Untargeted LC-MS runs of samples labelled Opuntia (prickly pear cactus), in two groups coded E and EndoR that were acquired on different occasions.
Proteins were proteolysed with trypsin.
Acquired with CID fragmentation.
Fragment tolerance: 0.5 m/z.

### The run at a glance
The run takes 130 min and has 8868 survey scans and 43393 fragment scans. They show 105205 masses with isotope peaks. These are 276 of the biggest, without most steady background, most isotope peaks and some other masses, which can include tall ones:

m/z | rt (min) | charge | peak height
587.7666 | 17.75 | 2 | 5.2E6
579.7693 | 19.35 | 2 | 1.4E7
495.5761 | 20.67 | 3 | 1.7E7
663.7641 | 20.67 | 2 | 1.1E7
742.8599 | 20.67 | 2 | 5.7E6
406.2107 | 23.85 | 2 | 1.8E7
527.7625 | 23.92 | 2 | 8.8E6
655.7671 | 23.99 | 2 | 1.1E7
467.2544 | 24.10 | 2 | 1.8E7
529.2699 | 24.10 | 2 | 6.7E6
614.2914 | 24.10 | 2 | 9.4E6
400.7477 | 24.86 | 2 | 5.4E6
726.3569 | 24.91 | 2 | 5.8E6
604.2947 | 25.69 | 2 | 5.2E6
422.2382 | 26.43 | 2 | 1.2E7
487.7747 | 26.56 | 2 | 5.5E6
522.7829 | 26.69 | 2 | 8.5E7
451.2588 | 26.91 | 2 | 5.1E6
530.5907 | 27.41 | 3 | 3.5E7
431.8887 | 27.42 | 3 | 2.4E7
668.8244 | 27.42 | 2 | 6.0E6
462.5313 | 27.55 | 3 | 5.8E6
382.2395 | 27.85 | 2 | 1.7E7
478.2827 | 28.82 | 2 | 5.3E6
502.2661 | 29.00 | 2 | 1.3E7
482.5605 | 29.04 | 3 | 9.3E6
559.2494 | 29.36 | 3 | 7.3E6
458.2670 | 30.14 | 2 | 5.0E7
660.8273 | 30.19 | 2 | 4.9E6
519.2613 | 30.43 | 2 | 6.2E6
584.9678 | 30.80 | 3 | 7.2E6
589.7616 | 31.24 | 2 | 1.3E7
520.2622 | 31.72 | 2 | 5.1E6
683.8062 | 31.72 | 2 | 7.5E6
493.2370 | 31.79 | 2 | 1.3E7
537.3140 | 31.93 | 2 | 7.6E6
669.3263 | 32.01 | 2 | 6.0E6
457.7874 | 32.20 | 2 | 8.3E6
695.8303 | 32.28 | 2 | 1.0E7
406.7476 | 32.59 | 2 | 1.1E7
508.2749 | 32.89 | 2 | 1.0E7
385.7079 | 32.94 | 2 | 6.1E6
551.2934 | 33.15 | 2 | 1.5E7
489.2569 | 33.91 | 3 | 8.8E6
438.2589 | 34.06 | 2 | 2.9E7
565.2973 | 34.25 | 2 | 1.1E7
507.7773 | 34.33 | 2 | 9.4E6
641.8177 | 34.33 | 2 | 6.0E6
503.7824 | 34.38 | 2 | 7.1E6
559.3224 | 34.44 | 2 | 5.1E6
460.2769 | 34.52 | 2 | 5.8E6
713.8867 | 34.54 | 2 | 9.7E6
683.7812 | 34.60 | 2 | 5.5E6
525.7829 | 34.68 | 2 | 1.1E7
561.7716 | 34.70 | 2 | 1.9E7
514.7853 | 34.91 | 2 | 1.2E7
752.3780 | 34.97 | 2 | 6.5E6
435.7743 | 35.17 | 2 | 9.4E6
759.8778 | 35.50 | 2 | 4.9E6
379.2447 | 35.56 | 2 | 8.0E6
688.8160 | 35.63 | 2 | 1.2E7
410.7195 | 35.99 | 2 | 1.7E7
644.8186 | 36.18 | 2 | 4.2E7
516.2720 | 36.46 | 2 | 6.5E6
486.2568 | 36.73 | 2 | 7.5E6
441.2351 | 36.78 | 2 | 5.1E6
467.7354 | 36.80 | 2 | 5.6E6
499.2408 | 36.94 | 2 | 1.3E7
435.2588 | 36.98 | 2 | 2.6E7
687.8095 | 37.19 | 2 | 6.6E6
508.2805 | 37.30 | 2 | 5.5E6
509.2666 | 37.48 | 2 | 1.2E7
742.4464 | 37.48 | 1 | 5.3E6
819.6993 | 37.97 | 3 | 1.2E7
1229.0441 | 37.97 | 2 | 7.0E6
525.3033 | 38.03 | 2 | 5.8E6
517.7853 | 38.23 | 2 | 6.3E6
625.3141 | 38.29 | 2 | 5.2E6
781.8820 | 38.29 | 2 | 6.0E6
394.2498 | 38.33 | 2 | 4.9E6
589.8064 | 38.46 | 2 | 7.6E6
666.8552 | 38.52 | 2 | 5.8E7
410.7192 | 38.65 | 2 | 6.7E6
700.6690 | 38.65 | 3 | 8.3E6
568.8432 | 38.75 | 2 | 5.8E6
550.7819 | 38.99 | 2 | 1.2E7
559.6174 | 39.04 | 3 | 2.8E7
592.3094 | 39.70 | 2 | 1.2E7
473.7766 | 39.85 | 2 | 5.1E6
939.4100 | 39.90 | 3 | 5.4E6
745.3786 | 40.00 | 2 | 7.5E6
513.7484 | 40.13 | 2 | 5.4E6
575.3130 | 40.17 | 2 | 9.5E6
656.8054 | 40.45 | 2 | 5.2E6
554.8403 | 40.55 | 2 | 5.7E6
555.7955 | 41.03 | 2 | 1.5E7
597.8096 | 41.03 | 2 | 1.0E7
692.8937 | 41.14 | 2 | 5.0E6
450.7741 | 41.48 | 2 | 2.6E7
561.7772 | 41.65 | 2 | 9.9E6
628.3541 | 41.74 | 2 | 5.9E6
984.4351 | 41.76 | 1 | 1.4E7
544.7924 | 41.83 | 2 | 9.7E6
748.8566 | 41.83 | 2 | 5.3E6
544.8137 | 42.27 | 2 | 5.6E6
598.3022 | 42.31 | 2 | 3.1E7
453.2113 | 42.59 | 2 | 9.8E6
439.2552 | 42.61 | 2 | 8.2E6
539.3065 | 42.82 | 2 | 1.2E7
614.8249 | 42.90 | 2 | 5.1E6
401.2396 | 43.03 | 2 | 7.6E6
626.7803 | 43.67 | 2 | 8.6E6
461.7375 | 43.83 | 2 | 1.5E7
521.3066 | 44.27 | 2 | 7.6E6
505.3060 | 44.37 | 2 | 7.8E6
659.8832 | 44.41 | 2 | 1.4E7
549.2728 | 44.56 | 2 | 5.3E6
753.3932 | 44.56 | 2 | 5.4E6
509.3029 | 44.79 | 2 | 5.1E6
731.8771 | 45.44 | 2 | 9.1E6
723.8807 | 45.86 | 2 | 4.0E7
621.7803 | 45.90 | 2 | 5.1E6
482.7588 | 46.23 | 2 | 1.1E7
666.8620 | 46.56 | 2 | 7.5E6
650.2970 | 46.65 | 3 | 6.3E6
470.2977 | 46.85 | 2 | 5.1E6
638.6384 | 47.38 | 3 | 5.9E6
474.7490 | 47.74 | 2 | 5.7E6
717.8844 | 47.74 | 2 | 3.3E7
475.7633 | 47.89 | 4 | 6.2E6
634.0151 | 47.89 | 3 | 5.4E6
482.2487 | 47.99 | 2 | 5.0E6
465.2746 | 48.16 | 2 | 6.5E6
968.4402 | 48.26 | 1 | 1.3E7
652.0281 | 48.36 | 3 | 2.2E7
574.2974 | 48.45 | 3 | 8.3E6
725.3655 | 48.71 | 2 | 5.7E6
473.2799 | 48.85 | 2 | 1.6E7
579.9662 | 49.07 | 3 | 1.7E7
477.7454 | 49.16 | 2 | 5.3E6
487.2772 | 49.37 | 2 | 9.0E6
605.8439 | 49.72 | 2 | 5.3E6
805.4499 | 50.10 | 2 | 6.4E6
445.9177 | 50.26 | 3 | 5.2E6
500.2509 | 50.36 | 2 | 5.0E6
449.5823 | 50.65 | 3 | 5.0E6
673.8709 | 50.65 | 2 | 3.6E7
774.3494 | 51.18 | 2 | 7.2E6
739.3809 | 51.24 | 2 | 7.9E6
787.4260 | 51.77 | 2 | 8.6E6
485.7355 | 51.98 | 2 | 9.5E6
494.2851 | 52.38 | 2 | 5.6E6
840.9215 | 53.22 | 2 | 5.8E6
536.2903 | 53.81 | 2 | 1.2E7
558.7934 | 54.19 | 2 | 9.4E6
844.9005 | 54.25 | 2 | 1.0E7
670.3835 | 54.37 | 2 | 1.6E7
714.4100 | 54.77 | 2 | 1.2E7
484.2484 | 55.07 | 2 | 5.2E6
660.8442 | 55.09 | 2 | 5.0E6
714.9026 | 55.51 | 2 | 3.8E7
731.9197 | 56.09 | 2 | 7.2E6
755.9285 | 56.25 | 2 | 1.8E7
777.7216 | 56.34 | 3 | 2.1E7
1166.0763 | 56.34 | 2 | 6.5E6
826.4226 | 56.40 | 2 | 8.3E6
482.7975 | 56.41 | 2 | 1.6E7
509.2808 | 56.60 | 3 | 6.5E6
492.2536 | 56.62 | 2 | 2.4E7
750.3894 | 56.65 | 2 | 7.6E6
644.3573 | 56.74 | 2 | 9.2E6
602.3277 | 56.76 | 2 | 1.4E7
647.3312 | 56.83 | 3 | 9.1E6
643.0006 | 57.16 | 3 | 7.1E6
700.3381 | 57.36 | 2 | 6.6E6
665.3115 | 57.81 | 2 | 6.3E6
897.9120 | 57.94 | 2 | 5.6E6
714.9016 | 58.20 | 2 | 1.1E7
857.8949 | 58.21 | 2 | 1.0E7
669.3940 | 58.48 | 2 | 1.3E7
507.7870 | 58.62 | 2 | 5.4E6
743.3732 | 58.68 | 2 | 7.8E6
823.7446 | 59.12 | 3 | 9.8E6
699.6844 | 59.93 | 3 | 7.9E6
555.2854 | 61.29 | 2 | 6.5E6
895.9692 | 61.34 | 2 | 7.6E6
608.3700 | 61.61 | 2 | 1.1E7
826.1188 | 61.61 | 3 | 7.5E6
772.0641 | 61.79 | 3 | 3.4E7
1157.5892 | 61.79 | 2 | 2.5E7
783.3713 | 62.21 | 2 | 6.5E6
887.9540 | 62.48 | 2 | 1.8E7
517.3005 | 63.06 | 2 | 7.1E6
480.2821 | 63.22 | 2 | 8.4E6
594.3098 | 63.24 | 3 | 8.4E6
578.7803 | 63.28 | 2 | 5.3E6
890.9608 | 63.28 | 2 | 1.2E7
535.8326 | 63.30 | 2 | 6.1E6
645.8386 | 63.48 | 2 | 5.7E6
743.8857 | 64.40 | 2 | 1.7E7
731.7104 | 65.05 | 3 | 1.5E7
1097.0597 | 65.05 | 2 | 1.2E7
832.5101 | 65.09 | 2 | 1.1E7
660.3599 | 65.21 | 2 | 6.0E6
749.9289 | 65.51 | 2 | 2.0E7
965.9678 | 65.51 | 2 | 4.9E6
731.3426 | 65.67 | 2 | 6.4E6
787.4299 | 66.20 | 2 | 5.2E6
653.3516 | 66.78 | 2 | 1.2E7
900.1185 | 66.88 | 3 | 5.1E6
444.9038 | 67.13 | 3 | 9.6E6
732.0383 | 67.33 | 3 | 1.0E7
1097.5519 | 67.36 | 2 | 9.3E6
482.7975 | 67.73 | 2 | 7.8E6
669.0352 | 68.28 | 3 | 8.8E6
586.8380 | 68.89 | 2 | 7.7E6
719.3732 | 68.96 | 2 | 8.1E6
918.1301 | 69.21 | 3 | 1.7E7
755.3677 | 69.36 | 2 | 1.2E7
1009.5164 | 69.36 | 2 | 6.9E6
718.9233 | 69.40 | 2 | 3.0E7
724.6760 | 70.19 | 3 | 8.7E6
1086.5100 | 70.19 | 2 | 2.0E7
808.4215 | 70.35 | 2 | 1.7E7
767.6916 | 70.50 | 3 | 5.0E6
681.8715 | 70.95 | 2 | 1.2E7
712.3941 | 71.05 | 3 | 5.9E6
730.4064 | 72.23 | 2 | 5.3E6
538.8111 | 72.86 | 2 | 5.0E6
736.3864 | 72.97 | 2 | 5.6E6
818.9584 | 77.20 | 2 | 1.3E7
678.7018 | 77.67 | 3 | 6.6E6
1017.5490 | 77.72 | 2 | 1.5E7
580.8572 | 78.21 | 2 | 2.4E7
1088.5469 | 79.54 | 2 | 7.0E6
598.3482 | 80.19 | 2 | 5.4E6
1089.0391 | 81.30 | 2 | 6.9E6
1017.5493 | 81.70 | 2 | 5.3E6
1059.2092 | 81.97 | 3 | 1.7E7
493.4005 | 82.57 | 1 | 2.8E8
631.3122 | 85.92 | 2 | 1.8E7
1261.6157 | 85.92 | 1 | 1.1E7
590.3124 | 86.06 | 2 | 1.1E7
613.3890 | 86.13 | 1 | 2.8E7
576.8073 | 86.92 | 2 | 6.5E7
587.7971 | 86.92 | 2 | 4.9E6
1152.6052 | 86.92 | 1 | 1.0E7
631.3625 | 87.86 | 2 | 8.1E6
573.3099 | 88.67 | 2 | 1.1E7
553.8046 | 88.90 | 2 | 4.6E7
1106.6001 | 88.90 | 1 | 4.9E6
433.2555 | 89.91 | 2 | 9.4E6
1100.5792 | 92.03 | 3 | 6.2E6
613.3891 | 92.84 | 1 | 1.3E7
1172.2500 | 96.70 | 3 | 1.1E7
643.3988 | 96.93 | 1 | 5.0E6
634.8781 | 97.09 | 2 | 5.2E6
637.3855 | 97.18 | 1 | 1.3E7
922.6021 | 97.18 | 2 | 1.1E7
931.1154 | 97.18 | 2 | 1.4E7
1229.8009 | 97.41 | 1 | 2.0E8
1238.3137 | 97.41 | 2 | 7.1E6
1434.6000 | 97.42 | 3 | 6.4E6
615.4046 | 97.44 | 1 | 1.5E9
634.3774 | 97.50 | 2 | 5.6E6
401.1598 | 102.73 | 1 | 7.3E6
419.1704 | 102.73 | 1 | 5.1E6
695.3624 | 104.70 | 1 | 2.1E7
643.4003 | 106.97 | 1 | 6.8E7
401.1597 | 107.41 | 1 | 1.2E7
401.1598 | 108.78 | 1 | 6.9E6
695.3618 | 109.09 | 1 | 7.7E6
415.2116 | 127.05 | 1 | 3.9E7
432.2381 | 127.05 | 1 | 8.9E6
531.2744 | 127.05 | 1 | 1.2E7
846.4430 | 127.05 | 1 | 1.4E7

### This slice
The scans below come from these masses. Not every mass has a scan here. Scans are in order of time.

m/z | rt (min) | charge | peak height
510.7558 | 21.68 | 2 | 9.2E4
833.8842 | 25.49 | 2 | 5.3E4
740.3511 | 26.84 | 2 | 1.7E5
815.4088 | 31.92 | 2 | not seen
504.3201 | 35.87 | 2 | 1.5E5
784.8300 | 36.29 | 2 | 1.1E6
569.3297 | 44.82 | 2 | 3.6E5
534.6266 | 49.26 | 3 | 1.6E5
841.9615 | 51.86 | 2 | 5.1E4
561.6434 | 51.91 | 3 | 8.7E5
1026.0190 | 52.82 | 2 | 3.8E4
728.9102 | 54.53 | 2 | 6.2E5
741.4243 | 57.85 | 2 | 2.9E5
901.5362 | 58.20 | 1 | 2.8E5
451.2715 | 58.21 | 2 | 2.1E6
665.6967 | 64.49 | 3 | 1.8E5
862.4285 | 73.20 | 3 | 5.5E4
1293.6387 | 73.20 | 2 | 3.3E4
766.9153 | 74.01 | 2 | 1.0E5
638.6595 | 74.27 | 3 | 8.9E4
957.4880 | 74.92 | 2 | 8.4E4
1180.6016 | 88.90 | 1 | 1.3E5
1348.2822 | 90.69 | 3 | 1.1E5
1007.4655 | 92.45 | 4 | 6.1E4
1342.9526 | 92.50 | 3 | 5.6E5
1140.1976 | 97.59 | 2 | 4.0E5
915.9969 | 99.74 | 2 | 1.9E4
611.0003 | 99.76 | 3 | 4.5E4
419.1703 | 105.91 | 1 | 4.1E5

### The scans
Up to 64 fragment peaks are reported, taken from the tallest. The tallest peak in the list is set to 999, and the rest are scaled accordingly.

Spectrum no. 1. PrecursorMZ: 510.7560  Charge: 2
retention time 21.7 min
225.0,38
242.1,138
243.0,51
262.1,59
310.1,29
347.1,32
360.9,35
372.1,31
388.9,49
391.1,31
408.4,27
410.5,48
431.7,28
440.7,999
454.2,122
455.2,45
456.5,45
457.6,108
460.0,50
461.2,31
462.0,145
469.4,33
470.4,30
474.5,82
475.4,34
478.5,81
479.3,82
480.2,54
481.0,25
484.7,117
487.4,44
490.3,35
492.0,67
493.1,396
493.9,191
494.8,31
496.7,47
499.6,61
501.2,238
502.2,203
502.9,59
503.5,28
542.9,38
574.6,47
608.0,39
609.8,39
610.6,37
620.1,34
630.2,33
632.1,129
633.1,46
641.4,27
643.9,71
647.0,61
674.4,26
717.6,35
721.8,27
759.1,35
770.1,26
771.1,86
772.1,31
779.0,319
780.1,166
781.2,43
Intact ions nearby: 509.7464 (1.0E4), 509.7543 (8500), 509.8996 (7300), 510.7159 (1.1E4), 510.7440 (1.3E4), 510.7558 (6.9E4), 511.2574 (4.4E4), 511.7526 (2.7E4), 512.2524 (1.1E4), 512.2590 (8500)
Best hit: LQM[Oxidation]GLAEDK
Conf.: 0.95
Ions assigned:
262.1	y2
391.1	y3
462.0	y4
632.1	y6
779.0	y7
454.2	y8++
242.1	b2
388.9	b3
630.2	b6
759.1	b7
225.0	b2-NH3
372.1	b3-NH3
633.1	y6 13C
780.1	y7 13C

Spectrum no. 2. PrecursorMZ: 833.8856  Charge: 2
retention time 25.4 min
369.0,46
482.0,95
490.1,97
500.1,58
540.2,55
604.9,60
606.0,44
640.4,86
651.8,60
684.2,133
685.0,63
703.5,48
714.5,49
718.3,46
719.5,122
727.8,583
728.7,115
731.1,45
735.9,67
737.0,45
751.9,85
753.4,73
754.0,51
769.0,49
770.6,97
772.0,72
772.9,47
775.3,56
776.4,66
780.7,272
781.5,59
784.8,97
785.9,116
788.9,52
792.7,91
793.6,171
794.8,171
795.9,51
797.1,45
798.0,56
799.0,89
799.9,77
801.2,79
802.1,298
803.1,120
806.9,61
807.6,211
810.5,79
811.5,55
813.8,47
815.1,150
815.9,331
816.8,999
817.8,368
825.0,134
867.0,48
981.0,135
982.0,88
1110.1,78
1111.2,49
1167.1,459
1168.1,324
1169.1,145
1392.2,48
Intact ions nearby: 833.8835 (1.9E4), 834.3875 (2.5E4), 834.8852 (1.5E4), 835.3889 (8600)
Best hit: IVSSIGENDM[Oxidation]DSQQK
Conf.: 0.99
Ions assigned:
490.1	y4
604.9	y5
751.9	y6
867.0	y7
981.0	y8
1110.1	y9
1167.1	y10
684.2	y12++
727.8	y13++
500.1	b5
1392.2	b13
369.0	b4-H2O
482.0	b5-H2O
982.0	y8 13C
1111.2	y9 13C
1168.1	y10 13C

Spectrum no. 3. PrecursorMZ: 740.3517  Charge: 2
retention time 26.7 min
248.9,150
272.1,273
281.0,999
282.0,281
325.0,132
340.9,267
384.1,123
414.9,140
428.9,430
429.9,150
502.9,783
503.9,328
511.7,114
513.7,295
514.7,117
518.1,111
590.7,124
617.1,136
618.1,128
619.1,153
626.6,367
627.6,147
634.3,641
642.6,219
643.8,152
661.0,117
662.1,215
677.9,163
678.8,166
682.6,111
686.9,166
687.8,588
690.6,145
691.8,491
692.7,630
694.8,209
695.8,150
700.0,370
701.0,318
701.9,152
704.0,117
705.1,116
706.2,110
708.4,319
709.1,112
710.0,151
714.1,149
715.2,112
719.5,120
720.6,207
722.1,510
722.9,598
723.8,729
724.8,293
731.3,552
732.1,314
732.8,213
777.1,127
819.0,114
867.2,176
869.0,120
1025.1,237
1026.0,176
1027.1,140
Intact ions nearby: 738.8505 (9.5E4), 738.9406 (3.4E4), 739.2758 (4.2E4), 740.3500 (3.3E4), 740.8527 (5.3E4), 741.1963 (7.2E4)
Best hit: none found

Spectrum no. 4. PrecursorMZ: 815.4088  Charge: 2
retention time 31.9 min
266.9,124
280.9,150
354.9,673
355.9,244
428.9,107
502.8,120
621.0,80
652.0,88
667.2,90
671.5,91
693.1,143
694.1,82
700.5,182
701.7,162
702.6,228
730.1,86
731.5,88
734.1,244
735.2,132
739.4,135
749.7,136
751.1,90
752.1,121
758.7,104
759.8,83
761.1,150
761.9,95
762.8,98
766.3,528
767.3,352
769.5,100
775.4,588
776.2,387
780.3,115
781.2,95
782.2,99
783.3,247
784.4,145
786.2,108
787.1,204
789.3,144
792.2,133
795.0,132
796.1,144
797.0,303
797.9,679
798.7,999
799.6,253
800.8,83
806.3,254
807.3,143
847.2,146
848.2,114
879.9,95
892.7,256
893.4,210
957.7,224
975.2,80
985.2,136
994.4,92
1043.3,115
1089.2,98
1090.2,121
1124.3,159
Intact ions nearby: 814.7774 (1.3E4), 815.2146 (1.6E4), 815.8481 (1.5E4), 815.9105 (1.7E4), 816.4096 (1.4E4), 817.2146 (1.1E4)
Best hit: LLANENQLNNETEK
Conf.: 0.99
Ions assigned:
734.1	y6
847.2	y7
975.2	y8
1089.2	y9
758.7	y13++
783.3	b7
1124.3	b10
806.3	precursor-H2O++
735.2	y6 13C
784.4	b7 13C

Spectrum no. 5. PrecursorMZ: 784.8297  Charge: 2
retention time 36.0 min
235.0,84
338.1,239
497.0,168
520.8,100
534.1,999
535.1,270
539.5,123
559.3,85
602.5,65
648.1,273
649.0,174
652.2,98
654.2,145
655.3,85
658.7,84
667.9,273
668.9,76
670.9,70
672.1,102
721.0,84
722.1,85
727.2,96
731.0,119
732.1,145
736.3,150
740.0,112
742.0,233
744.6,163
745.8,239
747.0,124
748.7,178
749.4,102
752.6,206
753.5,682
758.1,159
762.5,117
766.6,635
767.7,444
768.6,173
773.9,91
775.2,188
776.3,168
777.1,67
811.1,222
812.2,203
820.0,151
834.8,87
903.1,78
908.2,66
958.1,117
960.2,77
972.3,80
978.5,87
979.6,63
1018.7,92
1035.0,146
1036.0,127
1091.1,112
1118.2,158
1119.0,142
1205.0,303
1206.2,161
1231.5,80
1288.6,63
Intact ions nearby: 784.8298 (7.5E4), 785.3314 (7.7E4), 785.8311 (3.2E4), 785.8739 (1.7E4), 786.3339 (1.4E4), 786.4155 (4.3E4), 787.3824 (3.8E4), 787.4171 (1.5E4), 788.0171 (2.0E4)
Best hit: YAESC[Carbamidomethyl]M[Oxidation]YNPVYR
Conf.: 0.99
Ions assigned:
338.1	y2
534.1	y4
648.1	y5
811.1	y6
958.1	y7
1118.2	y8
1205.0	y9
667.9	y10++
235.0	b2
758.1	b6
1035.0	b8
1231.5	b10
740.0	b6-H2O
903.1	b7-H2O
535.1	y4 13C
1206.2	y9 13C

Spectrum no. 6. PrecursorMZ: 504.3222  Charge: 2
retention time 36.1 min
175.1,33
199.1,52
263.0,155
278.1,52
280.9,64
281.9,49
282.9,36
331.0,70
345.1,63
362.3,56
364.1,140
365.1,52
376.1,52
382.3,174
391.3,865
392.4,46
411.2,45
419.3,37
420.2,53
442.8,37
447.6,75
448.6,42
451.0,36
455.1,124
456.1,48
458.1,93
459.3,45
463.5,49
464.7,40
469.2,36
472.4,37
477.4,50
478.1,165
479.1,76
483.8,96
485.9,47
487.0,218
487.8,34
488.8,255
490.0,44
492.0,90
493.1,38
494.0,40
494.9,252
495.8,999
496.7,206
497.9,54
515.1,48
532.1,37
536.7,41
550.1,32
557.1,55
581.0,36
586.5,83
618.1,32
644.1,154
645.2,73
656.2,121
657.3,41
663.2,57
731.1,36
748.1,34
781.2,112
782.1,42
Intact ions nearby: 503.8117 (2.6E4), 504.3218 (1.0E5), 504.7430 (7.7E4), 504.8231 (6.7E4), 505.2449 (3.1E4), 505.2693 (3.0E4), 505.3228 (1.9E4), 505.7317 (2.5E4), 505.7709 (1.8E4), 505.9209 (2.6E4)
Best hit: ILHSVIGLR
Conf.: 0.99
Ions assigned:
175.1	y1
345.1	y3
458.1	y4
557.1	y5
644.1	y6
781.2	y7
391.3	y7++
364.1	b3
451.0	b4
550.1	b5
663.2	b6
532.1	b5-H2O
199.1	a2
494.9	precursor-H2O++
782.1	y7 13C

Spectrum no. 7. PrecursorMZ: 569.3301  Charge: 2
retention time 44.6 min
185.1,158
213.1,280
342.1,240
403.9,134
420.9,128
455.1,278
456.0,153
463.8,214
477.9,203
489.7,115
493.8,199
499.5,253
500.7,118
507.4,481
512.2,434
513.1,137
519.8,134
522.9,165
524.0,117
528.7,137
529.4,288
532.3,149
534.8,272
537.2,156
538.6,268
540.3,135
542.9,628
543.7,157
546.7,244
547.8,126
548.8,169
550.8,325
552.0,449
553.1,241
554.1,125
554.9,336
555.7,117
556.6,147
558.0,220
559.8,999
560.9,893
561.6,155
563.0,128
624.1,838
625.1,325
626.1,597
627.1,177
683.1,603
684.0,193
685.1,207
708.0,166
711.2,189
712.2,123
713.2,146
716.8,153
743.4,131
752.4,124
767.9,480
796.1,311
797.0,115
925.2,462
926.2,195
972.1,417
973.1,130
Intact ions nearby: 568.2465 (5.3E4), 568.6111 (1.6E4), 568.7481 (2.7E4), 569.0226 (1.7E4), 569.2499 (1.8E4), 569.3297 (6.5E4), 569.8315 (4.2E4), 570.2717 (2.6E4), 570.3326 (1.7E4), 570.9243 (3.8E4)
Best hit: VIELGPVDPAK
Conf.: 0.99
Ions assigned:
529.4	y5
626.1	y6
683.1	y7
796.1	y8
925.2	y9
519.8	y10++
213.1	b2
342.1	b3
455.1	b4
512.2	b5
185.1	a2
513.1	b5 13C
627.1	y6 13C
684.0	y7 13C
797.0	y8 13C
926.2	y9 13C

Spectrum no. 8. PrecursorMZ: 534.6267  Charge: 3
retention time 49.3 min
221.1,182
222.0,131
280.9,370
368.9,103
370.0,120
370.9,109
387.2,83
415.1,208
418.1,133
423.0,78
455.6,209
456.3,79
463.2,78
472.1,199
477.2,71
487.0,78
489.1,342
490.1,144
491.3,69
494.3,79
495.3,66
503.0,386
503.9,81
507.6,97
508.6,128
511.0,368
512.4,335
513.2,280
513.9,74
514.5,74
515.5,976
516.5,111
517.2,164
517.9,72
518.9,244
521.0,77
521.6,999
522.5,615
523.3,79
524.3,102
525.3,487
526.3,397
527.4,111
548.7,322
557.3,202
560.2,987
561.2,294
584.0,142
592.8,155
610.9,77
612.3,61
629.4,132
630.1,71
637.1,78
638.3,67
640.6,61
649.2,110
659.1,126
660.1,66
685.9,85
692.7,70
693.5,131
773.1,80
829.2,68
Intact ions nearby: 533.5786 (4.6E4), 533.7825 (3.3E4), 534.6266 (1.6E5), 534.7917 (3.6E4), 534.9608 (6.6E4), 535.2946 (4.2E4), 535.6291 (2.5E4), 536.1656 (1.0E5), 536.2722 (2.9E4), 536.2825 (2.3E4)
Best hit: FRLPEDANVAAISAK
Conf.: 0.99
Ions assigned:
418.1	y4
489.1	y5
560.2	y6
659.1	y7
387.2	y8++
829.2	b7
415.1	b7++
521.6	b9++
557.3	b10++
592.8	b11++
649.2	b12++
692.7	b13++
472.1	b8++ or y5-NH3
490.1	y5 13C
561.2	y6 13C
660.1	y7 13C

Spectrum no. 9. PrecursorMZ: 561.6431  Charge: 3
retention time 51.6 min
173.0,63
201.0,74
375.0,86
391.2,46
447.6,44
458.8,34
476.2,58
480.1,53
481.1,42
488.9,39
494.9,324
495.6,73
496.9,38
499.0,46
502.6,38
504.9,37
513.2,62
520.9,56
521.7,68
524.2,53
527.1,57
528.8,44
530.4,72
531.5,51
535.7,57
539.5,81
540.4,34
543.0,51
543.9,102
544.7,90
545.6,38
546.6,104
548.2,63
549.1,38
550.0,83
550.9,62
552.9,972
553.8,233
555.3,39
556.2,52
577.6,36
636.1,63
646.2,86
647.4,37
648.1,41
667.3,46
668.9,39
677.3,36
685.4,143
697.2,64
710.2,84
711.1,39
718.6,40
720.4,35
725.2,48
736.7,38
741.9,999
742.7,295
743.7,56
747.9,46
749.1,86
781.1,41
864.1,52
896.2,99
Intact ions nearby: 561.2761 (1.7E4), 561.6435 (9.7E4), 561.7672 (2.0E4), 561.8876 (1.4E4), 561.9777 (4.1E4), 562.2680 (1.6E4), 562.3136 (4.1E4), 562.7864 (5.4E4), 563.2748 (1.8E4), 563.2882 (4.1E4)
Best hit: TVIM[Oxidation]QSIISDVVHPK
Conf.: 0.95
Ions assigned:
391.2	y7++
685.4	y12++
741.9	y13++
201.0	b2
552.9	b10++
720.4	b13++
543.9	b10-H2O++
494.9	y13+++ or b9++

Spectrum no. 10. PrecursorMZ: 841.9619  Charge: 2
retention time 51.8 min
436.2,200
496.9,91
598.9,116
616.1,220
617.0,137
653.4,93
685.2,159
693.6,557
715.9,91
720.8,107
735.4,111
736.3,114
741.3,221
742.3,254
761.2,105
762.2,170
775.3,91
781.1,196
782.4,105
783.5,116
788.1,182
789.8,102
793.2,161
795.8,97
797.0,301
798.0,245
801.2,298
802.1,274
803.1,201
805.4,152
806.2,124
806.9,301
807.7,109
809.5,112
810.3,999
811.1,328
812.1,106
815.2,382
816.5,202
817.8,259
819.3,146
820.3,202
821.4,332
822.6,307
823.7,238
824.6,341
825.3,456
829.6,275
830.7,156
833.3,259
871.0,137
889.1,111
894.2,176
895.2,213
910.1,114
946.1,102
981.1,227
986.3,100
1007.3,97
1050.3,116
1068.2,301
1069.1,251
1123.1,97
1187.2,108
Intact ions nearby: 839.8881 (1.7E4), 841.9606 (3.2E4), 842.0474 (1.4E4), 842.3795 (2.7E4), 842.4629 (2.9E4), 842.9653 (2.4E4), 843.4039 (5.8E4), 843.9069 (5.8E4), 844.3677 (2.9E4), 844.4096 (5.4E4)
Best hit: TVIM[Oxidation]QSIISDVVHPK
Conf.: 0.90
Ions assigned: no assignments

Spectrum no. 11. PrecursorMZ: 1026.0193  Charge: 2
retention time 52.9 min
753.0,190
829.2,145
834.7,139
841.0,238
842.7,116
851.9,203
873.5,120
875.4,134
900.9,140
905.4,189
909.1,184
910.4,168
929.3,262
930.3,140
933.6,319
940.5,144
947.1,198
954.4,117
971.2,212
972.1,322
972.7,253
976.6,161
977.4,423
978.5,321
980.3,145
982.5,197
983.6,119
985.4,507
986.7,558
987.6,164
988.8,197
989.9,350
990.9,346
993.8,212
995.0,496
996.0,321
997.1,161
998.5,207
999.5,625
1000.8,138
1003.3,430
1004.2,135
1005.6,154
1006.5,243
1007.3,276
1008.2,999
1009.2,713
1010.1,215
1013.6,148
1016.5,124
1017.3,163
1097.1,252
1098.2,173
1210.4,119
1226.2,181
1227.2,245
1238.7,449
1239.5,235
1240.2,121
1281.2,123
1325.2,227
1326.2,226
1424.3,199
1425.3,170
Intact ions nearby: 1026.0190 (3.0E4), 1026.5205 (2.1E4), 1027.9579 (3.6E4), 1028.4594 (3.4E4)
Best hit: GQAGAEIVVESTGVFTDKDK
Conf.: 0.60
Ions assigned:
933.6	y18++
954.4	b10
1017.3	precursor-H2O++

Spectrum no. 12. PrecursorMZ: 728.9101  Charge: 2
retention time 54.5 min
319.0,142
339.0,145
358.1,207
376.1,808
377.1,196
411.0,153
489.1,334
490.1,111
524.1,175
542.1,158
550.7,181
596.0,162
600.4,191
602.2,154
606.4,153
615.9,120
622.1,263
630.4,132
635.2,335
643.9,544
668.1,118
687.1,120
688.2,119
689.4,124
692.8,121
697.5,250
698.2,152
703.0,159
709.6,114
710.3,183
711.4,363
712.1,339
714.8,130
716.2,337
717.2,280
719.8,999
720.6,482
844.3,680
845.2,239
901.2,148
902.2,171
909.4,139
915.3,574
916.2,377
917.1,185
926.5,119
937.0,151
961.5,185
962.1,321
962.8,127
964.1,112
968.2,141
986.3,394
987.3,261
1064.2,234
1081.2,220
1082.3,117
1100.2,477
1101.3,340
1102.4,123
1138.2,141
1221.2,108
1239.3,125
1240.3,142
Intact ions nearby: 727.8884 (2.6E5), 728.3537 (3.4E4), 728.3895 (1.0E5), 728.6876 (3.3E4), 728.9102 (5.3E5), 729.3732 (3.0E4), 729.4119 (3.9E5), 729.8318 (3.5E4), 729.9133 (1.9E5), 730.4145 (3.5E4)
Best hit: GISVNAAQNLLGTAK
Conf.: 0.99
Ions assigned:
319.0	y3
376.1	y4
489.1	y5
602.2	y6
716.2	y7
844.3	y8
915.3	y9
986.3	y10
1100.2	y11
550.7	y11++
600.4	y12++
643.9	y13++
542.1	b6
1239.3	b13
698.2	y7-H2O
339.0	b4-H2O
524.1	b6-H2O
596.0	b7-NH3
719.8	precursor-H2O++
377.1	y4 13C
490.1	y5 13C
845.2	y8 13C
916.2	y9 13C
987.3	y10 13C
1101.3	y11 13C

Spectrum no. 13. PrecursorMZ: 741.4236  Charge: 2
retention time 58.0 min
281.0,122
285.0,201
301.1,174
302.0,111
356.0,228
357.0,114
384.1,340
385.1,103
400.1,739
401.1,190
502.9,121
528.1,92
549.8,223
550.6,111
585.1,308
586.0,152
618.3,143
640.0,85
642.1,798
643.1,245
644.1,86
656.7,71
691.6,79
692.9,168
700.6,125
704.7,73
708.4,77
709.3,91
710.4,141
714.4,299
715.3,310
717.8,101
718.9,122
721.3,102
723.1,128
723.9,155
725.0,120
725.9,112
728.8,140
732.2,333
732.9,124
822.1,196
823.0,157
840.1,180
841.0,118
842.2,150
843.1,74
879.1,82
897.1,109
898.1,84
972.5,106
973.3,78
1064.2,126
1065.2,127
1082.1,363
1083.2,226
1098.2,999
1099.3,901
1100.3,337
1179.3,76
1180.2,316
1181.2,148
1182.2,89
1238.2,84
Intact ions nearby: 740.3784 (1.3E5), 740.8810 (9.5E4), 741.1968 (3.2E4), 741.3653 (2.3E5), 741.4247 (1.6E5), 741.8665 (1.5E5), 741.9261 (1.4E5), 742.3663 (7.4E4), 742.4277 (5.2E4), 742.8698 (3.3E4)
Best hit: VANVPIVM[Oxidation]GVELPK
Conf.: 0.95
Ions assigned:
585.1	y5
642.1	y6
1098.2	y10
549.8	y10++
656.7	y12++
691.6	y13++
285.0	b3
384.1	b4
840.1	b8
897.1	b9
1179.3	y11-H2O
356.0	a4
732.2	precursor-H2O++
385.1	b4 13C
586.0	y5 13C
643.1	y6 13C
841.0	b8 13C

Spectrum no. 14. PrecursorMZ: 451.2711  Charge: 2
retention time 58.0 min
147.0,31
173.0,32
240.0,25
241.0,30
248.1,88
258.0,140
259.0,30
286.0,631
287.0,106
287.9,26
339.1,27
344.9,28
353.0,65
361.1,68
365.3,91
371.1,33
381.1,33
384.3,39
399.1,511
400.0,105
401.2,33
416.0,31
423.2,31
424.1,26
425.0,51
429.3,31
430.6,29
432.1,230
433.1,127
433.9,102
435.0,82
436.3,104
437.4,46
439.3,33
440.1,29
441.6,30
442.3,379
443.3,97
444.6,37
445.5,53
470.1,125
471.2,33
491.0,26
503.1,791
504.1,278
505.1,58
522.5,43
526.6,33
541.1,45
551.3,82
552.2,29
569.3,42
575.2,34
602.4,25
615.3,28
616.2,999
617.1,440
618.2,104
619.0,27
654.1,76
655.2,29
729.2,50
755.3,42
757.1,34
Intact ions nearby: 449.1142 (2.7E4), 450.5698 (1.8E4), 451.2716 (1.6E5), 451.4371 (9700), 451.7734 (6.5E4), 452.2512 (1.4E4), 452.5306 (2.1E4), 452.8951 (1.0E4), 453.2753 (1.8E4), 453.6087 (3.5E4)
Best hit: DGLLAALTK
Conf.: 0.99
Ions assigned:
147.0	y1
248.1	y2
361.1	y3
432.1	y4
503.1	y5
616.2	y6
365.3	y7++
173.0	b2
286.0	b3
399.1	b4
470.1	b5
541.1	b6
755.3	b8
381.1	b4-H2O
258.0	a3
371.1	a4
442.3	precursor-H2O++
400.0	b4 13C
471.2	b5 13C
504.1	y5 13C
617.1	y6 13C

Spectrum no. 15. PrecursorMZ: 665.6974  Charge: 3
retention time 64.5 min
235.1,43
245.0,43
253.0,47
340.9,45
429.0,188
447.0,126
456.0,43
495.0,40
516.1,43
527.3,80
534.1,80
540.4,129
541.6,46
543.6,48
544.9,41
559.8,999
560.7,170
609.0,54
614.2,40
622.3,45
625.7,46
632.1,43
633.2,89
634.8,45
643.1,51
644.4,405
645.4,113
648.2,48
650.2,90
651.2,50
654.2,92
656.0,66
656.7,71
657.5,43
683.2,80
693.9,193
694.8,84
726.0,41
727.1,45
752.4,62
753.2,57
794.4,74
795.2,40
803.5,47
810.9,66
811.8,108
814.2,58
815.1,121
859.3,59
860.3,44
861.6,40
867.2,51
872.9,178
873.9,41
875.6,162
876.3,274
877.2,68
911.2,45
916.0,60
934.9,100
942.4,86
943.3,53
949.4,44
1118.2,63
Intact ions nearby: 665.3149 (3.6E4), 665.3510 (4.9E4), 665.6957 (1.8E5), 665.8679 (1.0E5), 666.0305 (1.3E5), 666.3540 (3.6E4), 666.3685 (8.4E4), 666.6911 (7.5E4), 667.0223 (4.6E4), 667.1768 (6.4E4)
Best hit: PM[Oxidation]YSNPPIHGASIVAAILK
Conf.: 0.98
Ions assigned:
942.4	y10
540.4	y11++
693.9	y14++
794.4	y16++
876.3	y17++
245.0	b2
527.3	b9++
634.8	b12++
811.8	b16++
943.3	y10 13C

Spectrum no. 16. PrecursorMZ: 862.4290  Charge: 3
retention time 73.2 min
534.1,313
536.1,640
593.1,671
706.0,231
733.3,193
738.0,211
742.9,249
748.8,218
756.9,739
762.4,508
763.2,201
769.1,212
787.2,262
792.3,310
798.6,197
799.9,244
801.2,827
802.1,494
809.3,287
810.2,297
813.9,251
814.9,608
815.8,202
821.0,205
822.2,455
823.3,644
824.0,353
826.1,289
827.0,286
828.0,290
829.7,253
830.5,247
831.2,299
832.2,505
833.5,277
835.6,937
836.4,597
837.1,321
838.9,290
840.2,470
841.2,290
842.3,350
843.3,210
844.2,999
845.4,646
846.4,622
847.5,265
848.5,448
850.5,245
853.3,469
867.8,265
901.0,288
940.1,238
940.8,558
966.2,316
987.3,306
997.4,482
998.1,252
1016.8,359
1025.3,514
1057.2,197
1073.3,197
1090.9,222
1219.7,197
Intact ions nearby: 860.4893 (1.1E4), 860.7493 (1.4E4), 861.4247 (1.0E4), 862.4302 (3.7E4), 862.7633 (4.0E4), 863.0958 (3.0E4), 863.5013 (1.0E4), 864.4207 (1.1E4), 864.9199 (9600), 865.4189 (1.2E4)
Best hit: TAVAQDDISGDGTTSTVIFIGELM[Oxidation]K
Conf.: 0.90
Ions assigned:
536.1	y4
593.1	y5
853.3	y7
966.2	y8
756.9	y14++
1073.3	b11
810.2	b17++
940.8	b19++
997.4	b20++
1025.3	b21++

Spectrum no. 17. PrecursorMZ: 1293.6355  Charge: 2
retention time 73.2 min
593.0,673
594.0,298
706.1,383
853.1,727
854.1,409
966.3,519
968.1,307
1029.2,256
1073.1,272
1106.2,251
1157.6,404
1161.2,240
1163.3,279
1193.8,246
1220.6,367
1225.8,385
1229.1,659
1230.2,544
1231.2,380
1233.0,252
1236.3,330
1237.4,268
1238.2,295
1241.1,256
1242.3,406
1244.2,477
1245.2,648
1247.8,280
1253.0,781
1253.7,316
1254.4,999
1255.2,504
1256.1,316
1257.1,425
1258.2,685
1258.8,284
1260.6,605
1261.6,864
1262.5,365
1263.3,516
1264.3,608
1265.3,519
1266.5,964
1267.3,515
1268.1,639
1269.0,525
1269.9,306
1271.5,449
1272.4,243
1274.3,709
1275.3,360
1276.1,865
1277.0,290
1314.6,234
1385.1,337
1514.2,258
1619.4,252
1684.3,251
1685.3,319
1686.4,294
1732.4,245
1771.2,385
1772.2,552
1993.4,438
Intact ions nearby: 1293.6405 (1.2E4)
Best hit: TAVAQDDISGDGTTSTVIFIGELM[Oxidation]K with an M+1 precursor
Conf.: 0.85
Ions assigned:
593.0	y5
706.1	y6
853.1	y7
966.3	y8
1253.7	y11
1157.6	y22++
1073.1	b11
1619.4	b17
1732.4	b18
594.0	y5 13C
854.1	y7 13C

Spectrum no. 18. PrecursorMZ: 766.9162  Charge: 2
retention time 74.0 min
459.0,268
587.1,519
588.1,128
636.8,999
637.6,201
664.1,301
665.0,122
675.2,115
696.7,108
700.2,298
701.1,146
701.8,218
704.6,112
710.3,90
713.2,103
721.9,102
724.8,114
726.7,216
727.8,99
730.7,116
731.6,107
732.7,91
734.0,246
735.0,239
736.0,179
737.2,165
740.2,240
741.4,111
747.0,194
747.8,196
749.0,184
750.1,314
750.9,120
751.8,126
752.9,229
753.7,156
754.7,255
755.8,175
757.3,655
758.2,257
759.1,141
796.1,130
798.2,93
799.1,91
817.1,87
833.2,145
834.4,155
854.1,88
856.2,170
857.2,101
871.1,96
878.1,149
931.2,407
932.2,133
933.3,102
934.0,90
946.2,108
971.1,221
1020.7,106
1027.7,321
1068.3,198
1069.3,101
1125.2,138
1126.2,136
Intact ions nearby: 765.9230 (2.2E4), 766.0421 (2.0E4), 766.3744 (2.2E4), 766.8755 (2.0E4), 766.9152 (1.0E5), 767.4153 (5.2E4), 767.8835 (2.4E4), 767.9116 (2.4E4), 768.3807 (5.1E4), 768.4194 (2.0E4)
Best hit: LFFGPDGVLQGLNR
Conf.: 0.99
Ions assigned:
459.0	y4
587.1	y5
700.2	y6
856.2	y8
1068.3	y10
636.8	y12++
710.3	y13++
833.2	b8
946.2	b9
588.1	y5 13C
701.1	y6 13C
857.2	y8 13C
1069.3	y10 13C

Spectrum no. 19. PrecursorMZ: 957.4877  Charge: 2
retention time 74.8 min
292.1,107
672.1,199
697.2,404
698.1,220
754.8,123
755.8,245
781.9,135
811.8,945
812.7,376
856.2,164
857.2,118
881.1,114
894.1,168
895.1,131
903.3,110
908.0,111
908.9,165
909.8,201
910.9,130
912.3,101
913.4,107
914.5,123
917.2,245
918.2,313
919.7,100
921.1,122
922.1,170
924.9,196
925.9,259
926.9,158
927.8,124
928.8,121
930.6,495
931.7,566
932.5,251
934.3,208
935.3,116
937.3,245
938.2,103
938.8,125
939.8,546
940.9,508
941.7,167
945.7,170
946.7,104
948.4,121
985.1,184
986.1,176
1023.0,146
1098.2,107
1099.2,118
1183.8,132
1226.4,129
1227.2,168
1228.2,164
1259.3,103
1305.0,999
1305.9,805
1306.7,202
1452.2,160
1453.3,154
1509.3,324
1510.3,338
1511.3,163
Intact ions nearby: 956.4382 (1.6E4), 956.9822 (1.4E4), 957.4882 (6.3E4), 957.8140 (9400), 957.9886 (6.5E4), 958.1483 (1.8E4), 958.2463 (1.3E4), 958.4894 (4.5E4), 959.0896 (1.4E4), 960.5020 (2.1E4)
Best hit: YQIGPEQIEALYQYAK
Conf.: 0.90
Ions assigned:
672.1	y5
856.2	y7
985.1	y8
1098.2	y9
1226.4	y10
1509.3	y13
811.8	y14++
292.1	b2
912.3	b8-NH3
948.4	precursor-H2O++
1510.3	y13 13C

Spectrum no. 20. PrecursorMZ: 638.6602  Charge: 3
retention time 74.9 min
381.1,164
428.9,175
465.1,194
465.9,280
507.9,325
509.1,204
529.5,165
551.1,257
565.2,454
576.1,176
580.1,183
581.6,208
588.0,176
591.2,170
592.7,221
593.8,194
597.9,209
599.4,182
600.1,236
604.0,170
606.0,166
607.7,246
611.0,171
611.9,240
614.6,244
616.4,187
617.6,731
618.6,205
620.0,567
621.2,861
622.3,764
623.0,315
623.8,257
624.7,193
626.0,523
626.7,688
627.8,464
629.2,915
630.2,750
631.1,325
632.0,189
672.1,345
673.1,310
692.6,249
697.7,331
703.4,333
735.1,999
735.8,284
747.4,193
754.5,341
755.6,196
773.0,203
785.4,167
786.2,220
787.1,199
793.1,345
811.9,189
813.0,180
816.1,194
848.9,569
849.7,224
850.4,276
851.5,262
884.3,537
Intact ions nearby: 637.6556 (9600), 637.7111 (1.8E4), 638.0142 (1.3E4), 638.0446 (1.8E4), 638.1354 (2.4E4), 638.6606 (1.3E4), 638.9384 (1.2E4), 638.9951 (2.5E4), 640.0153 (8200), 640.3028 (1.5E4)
Best hit: YQIGPEQIEALYQYAK
Conf.: 0.90
Ions assigned:
381.1	y3
672.1	y5
785.4	y6
811.9	y14++
565.2	b10++
703.4	b12++
848.9	b14++
884.3	b15++

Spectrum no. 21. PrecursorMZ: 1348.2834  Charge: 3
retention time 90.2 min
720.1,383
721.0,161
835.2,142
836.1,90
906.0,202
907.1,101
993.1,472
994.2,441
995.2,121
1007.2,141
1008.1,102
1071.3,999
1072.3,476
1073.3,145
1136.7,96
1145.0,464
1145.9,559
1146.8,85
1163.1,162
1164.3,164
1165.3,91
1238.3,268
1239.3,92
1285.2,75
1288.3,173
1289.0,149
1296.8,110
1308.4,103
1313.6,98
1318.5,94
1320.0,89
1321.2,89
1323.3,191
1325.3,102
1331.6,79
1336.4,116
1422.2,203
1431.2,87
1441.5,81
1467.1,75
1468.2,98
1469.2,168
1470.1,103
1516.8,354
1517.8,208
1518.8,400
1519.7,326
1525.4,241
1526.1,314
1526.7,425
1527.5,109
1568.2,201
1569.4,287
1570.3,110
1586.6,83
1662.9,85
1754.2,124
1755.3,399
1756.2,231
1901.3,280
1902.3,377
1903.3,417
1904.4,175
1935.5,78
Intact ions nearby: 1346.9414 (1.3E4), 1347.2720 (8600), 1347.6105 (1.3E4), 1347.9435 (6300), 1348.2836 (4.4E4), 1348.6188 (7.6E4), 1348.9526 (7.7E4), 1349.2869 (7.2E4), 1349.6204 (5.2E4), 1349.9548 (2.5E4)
Best hit: FLGPFSEQTPSYLTGEFP[Oxidation]GDYGWDTAGLSADPETFAR
Conf.: 0.25
Other candidates: FLGPFSEQTPSYLTGEFPGDYGW[Oxidation]DTAGLSADPETFAR, probability 0.10
Ions assigned (first sequence):
720.1	y6
835.2	y7
993.1	y9
1071.3	y20++
1145.0	y21++
1238.3	y23++
1288.3	y24++
1518.8	y28++
1007.2	b9
1296.8	b23++
1469.2	b27++
1526.1	b28++
906.0	y8 or b8
1569.4	y29++ or b29++
721.0	y6 13C
836.1	y7 13C
1008.1	b9 13C

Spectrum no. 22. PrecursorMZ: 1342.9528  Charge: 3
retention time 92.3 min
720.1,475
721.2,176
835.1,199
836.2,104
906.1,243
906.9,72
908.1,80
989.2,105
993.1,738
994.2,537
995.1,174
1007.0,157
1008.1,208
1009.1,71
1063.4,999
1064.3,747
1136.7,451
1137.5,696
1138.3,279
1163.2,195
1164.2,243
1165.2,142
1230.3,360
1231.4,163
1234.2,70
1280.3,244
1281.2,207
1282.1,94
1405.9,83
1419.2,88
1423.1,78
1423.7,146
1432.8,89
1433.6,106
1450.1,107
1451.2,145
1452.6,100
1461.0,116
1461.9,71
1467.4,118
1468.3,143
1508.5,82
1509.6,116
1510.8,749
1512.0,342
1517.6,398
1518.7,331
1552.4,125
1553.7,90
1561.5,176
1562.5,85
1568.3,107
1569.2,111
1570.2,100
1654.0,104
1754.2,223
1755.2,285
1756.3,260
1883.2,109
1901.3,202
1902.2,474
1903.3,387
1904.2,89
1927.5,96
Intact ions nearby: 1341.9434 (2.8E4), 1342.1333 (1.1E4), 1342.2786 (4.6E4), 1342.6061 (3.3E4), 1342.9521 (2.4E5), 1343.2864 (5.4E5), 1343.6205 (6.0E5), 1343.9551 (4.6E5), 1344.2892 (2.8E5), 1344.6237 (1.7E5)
Best hit: FLGPFSEQTPSYLTGEFPGDYGWDTAGLSADPETFAR
Conf.: 0.90
Ions assigned:
720.1	y6
835.1	y7
993.1	y9
1163.2	y11
1234.2	y12
1063.4	y20++
1136.7	y21++
1230.3	y23++
1510.8	y28++
1007.0	b9
1467.4	b13
1432.8	b26++
1461.0	b27++
1517.6	b28++
1654.0	b31++
989.2	b9-H2O
1508.5	b28-H2O++
906.1	y8 or b8
1561.5	y29++ or b29++
721.2	y6 13C
836.2	y7 13C
994.2	y9 13C

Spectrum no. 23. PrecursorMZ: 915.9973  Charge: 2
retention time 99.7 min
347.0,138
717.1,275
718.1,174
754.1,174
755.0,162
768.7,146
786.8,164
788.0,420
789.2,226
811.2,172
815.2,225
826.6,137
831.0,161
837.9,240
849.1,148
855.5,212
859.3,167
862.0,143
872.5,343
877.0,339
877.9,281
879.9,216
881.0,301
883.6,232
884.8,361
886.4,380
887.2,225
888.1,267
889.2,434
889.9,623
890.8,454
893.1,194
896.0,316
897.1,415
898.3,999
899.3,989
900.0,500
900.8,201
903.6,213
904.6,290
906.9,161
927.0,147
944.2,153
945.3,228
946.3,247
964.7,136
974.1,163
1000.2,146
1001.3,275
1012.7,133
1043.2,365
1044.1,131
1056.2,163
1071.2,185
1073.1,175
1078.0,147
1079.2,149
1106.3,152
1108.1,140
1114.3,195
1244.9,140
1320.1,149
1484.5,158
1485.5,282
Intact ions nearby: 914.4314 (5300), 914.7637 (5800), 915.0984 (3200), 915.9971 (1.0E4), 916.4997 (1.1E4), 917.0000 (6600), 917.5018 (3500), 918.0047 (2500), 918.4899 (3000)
Best hit: VALDDFVALVAQEIAEK
Conf.: 0.90
Ions assigned:
347.0	y3
717.1	y6
788.0	y7
1000.2	y9
1071.2	y10
944.2	b9
1043.2	b10
1114.3	b11
1484.5	b14
831.0	b8 or y15++
906.9	precursor-H2O++
789.2	y7 13C
1044.1	b10 13C

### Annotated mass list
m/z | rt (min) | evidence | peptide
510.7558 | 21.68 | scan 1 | LQM[Oxidation]GLAEDK
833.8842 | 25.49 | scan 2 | IVSSIGENDM[Oxidation]DSQQK
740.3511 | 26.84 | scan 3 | no label
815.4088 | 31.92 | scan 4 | LLANENQLNNETEK
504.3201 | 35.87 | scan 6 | ILHSVIGLR
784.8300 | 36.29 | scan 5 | YAESC[Carbamidomethyl]M[Oxidation]YNPVYR
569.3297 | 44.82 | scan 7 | VIELGPVDPAK
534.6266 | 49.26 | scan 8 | FRLPEDANVAAISAK
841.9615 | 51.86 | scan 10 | TVIM[Oxidation]QSIISDVVHPK
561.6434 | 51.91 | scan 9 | TVIM[Oxidation]QSIISDVVHPK
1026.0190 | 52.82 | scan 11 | GQAGAEIVVESTGVFTDKDK (uncertain)
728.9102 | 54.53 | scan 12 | GISVNAAQNLLGTAK
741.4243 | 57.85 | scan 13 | VANVPIVM[Oxidation]GVELPK
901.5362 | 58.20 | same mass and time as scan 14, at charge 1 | DGLLAALTK
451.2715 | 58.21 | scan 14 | DGLLAALTK
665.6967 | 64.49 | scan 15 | PM[Oxidation]YSNPPIHGASIVAAILK
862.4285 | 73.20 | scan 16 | TAVAQDDISGDGTTSTVIFIGELM[Oxidation]K
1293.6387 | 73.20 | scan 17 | TAVAQDDISGDGTTSTVIFIGELM[Oxidation]K with an M+1 precursor
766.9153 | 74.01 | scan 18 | LFFGPDGVLQGLNR
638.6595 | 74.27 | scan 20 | YQIGPEQIEALYQYAK
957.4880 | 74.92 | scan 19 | YQIGPEQIEALYQYAK
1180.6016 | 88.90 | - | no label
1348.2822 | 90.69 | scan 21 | FLGPFSEQTPSYLTGEFP[Oxidation]GDYGWDTAGLSADPETFAR (only a guess)
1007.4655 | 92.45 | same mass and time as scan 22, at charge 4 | FLGPFSEQTPSYLTGEFPGDYGWDTAGLSADPETFAR
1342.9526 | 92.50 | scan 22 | FLGPFSEQTPSYLTGEFPGDYGWDTAGLSADPETFAR
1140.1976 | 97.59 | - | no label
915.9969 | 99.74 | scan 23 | VALDDFVALVAQEIAEK
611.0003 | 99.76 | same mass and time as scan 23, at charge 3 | VALDDFVALVAQEIAEK
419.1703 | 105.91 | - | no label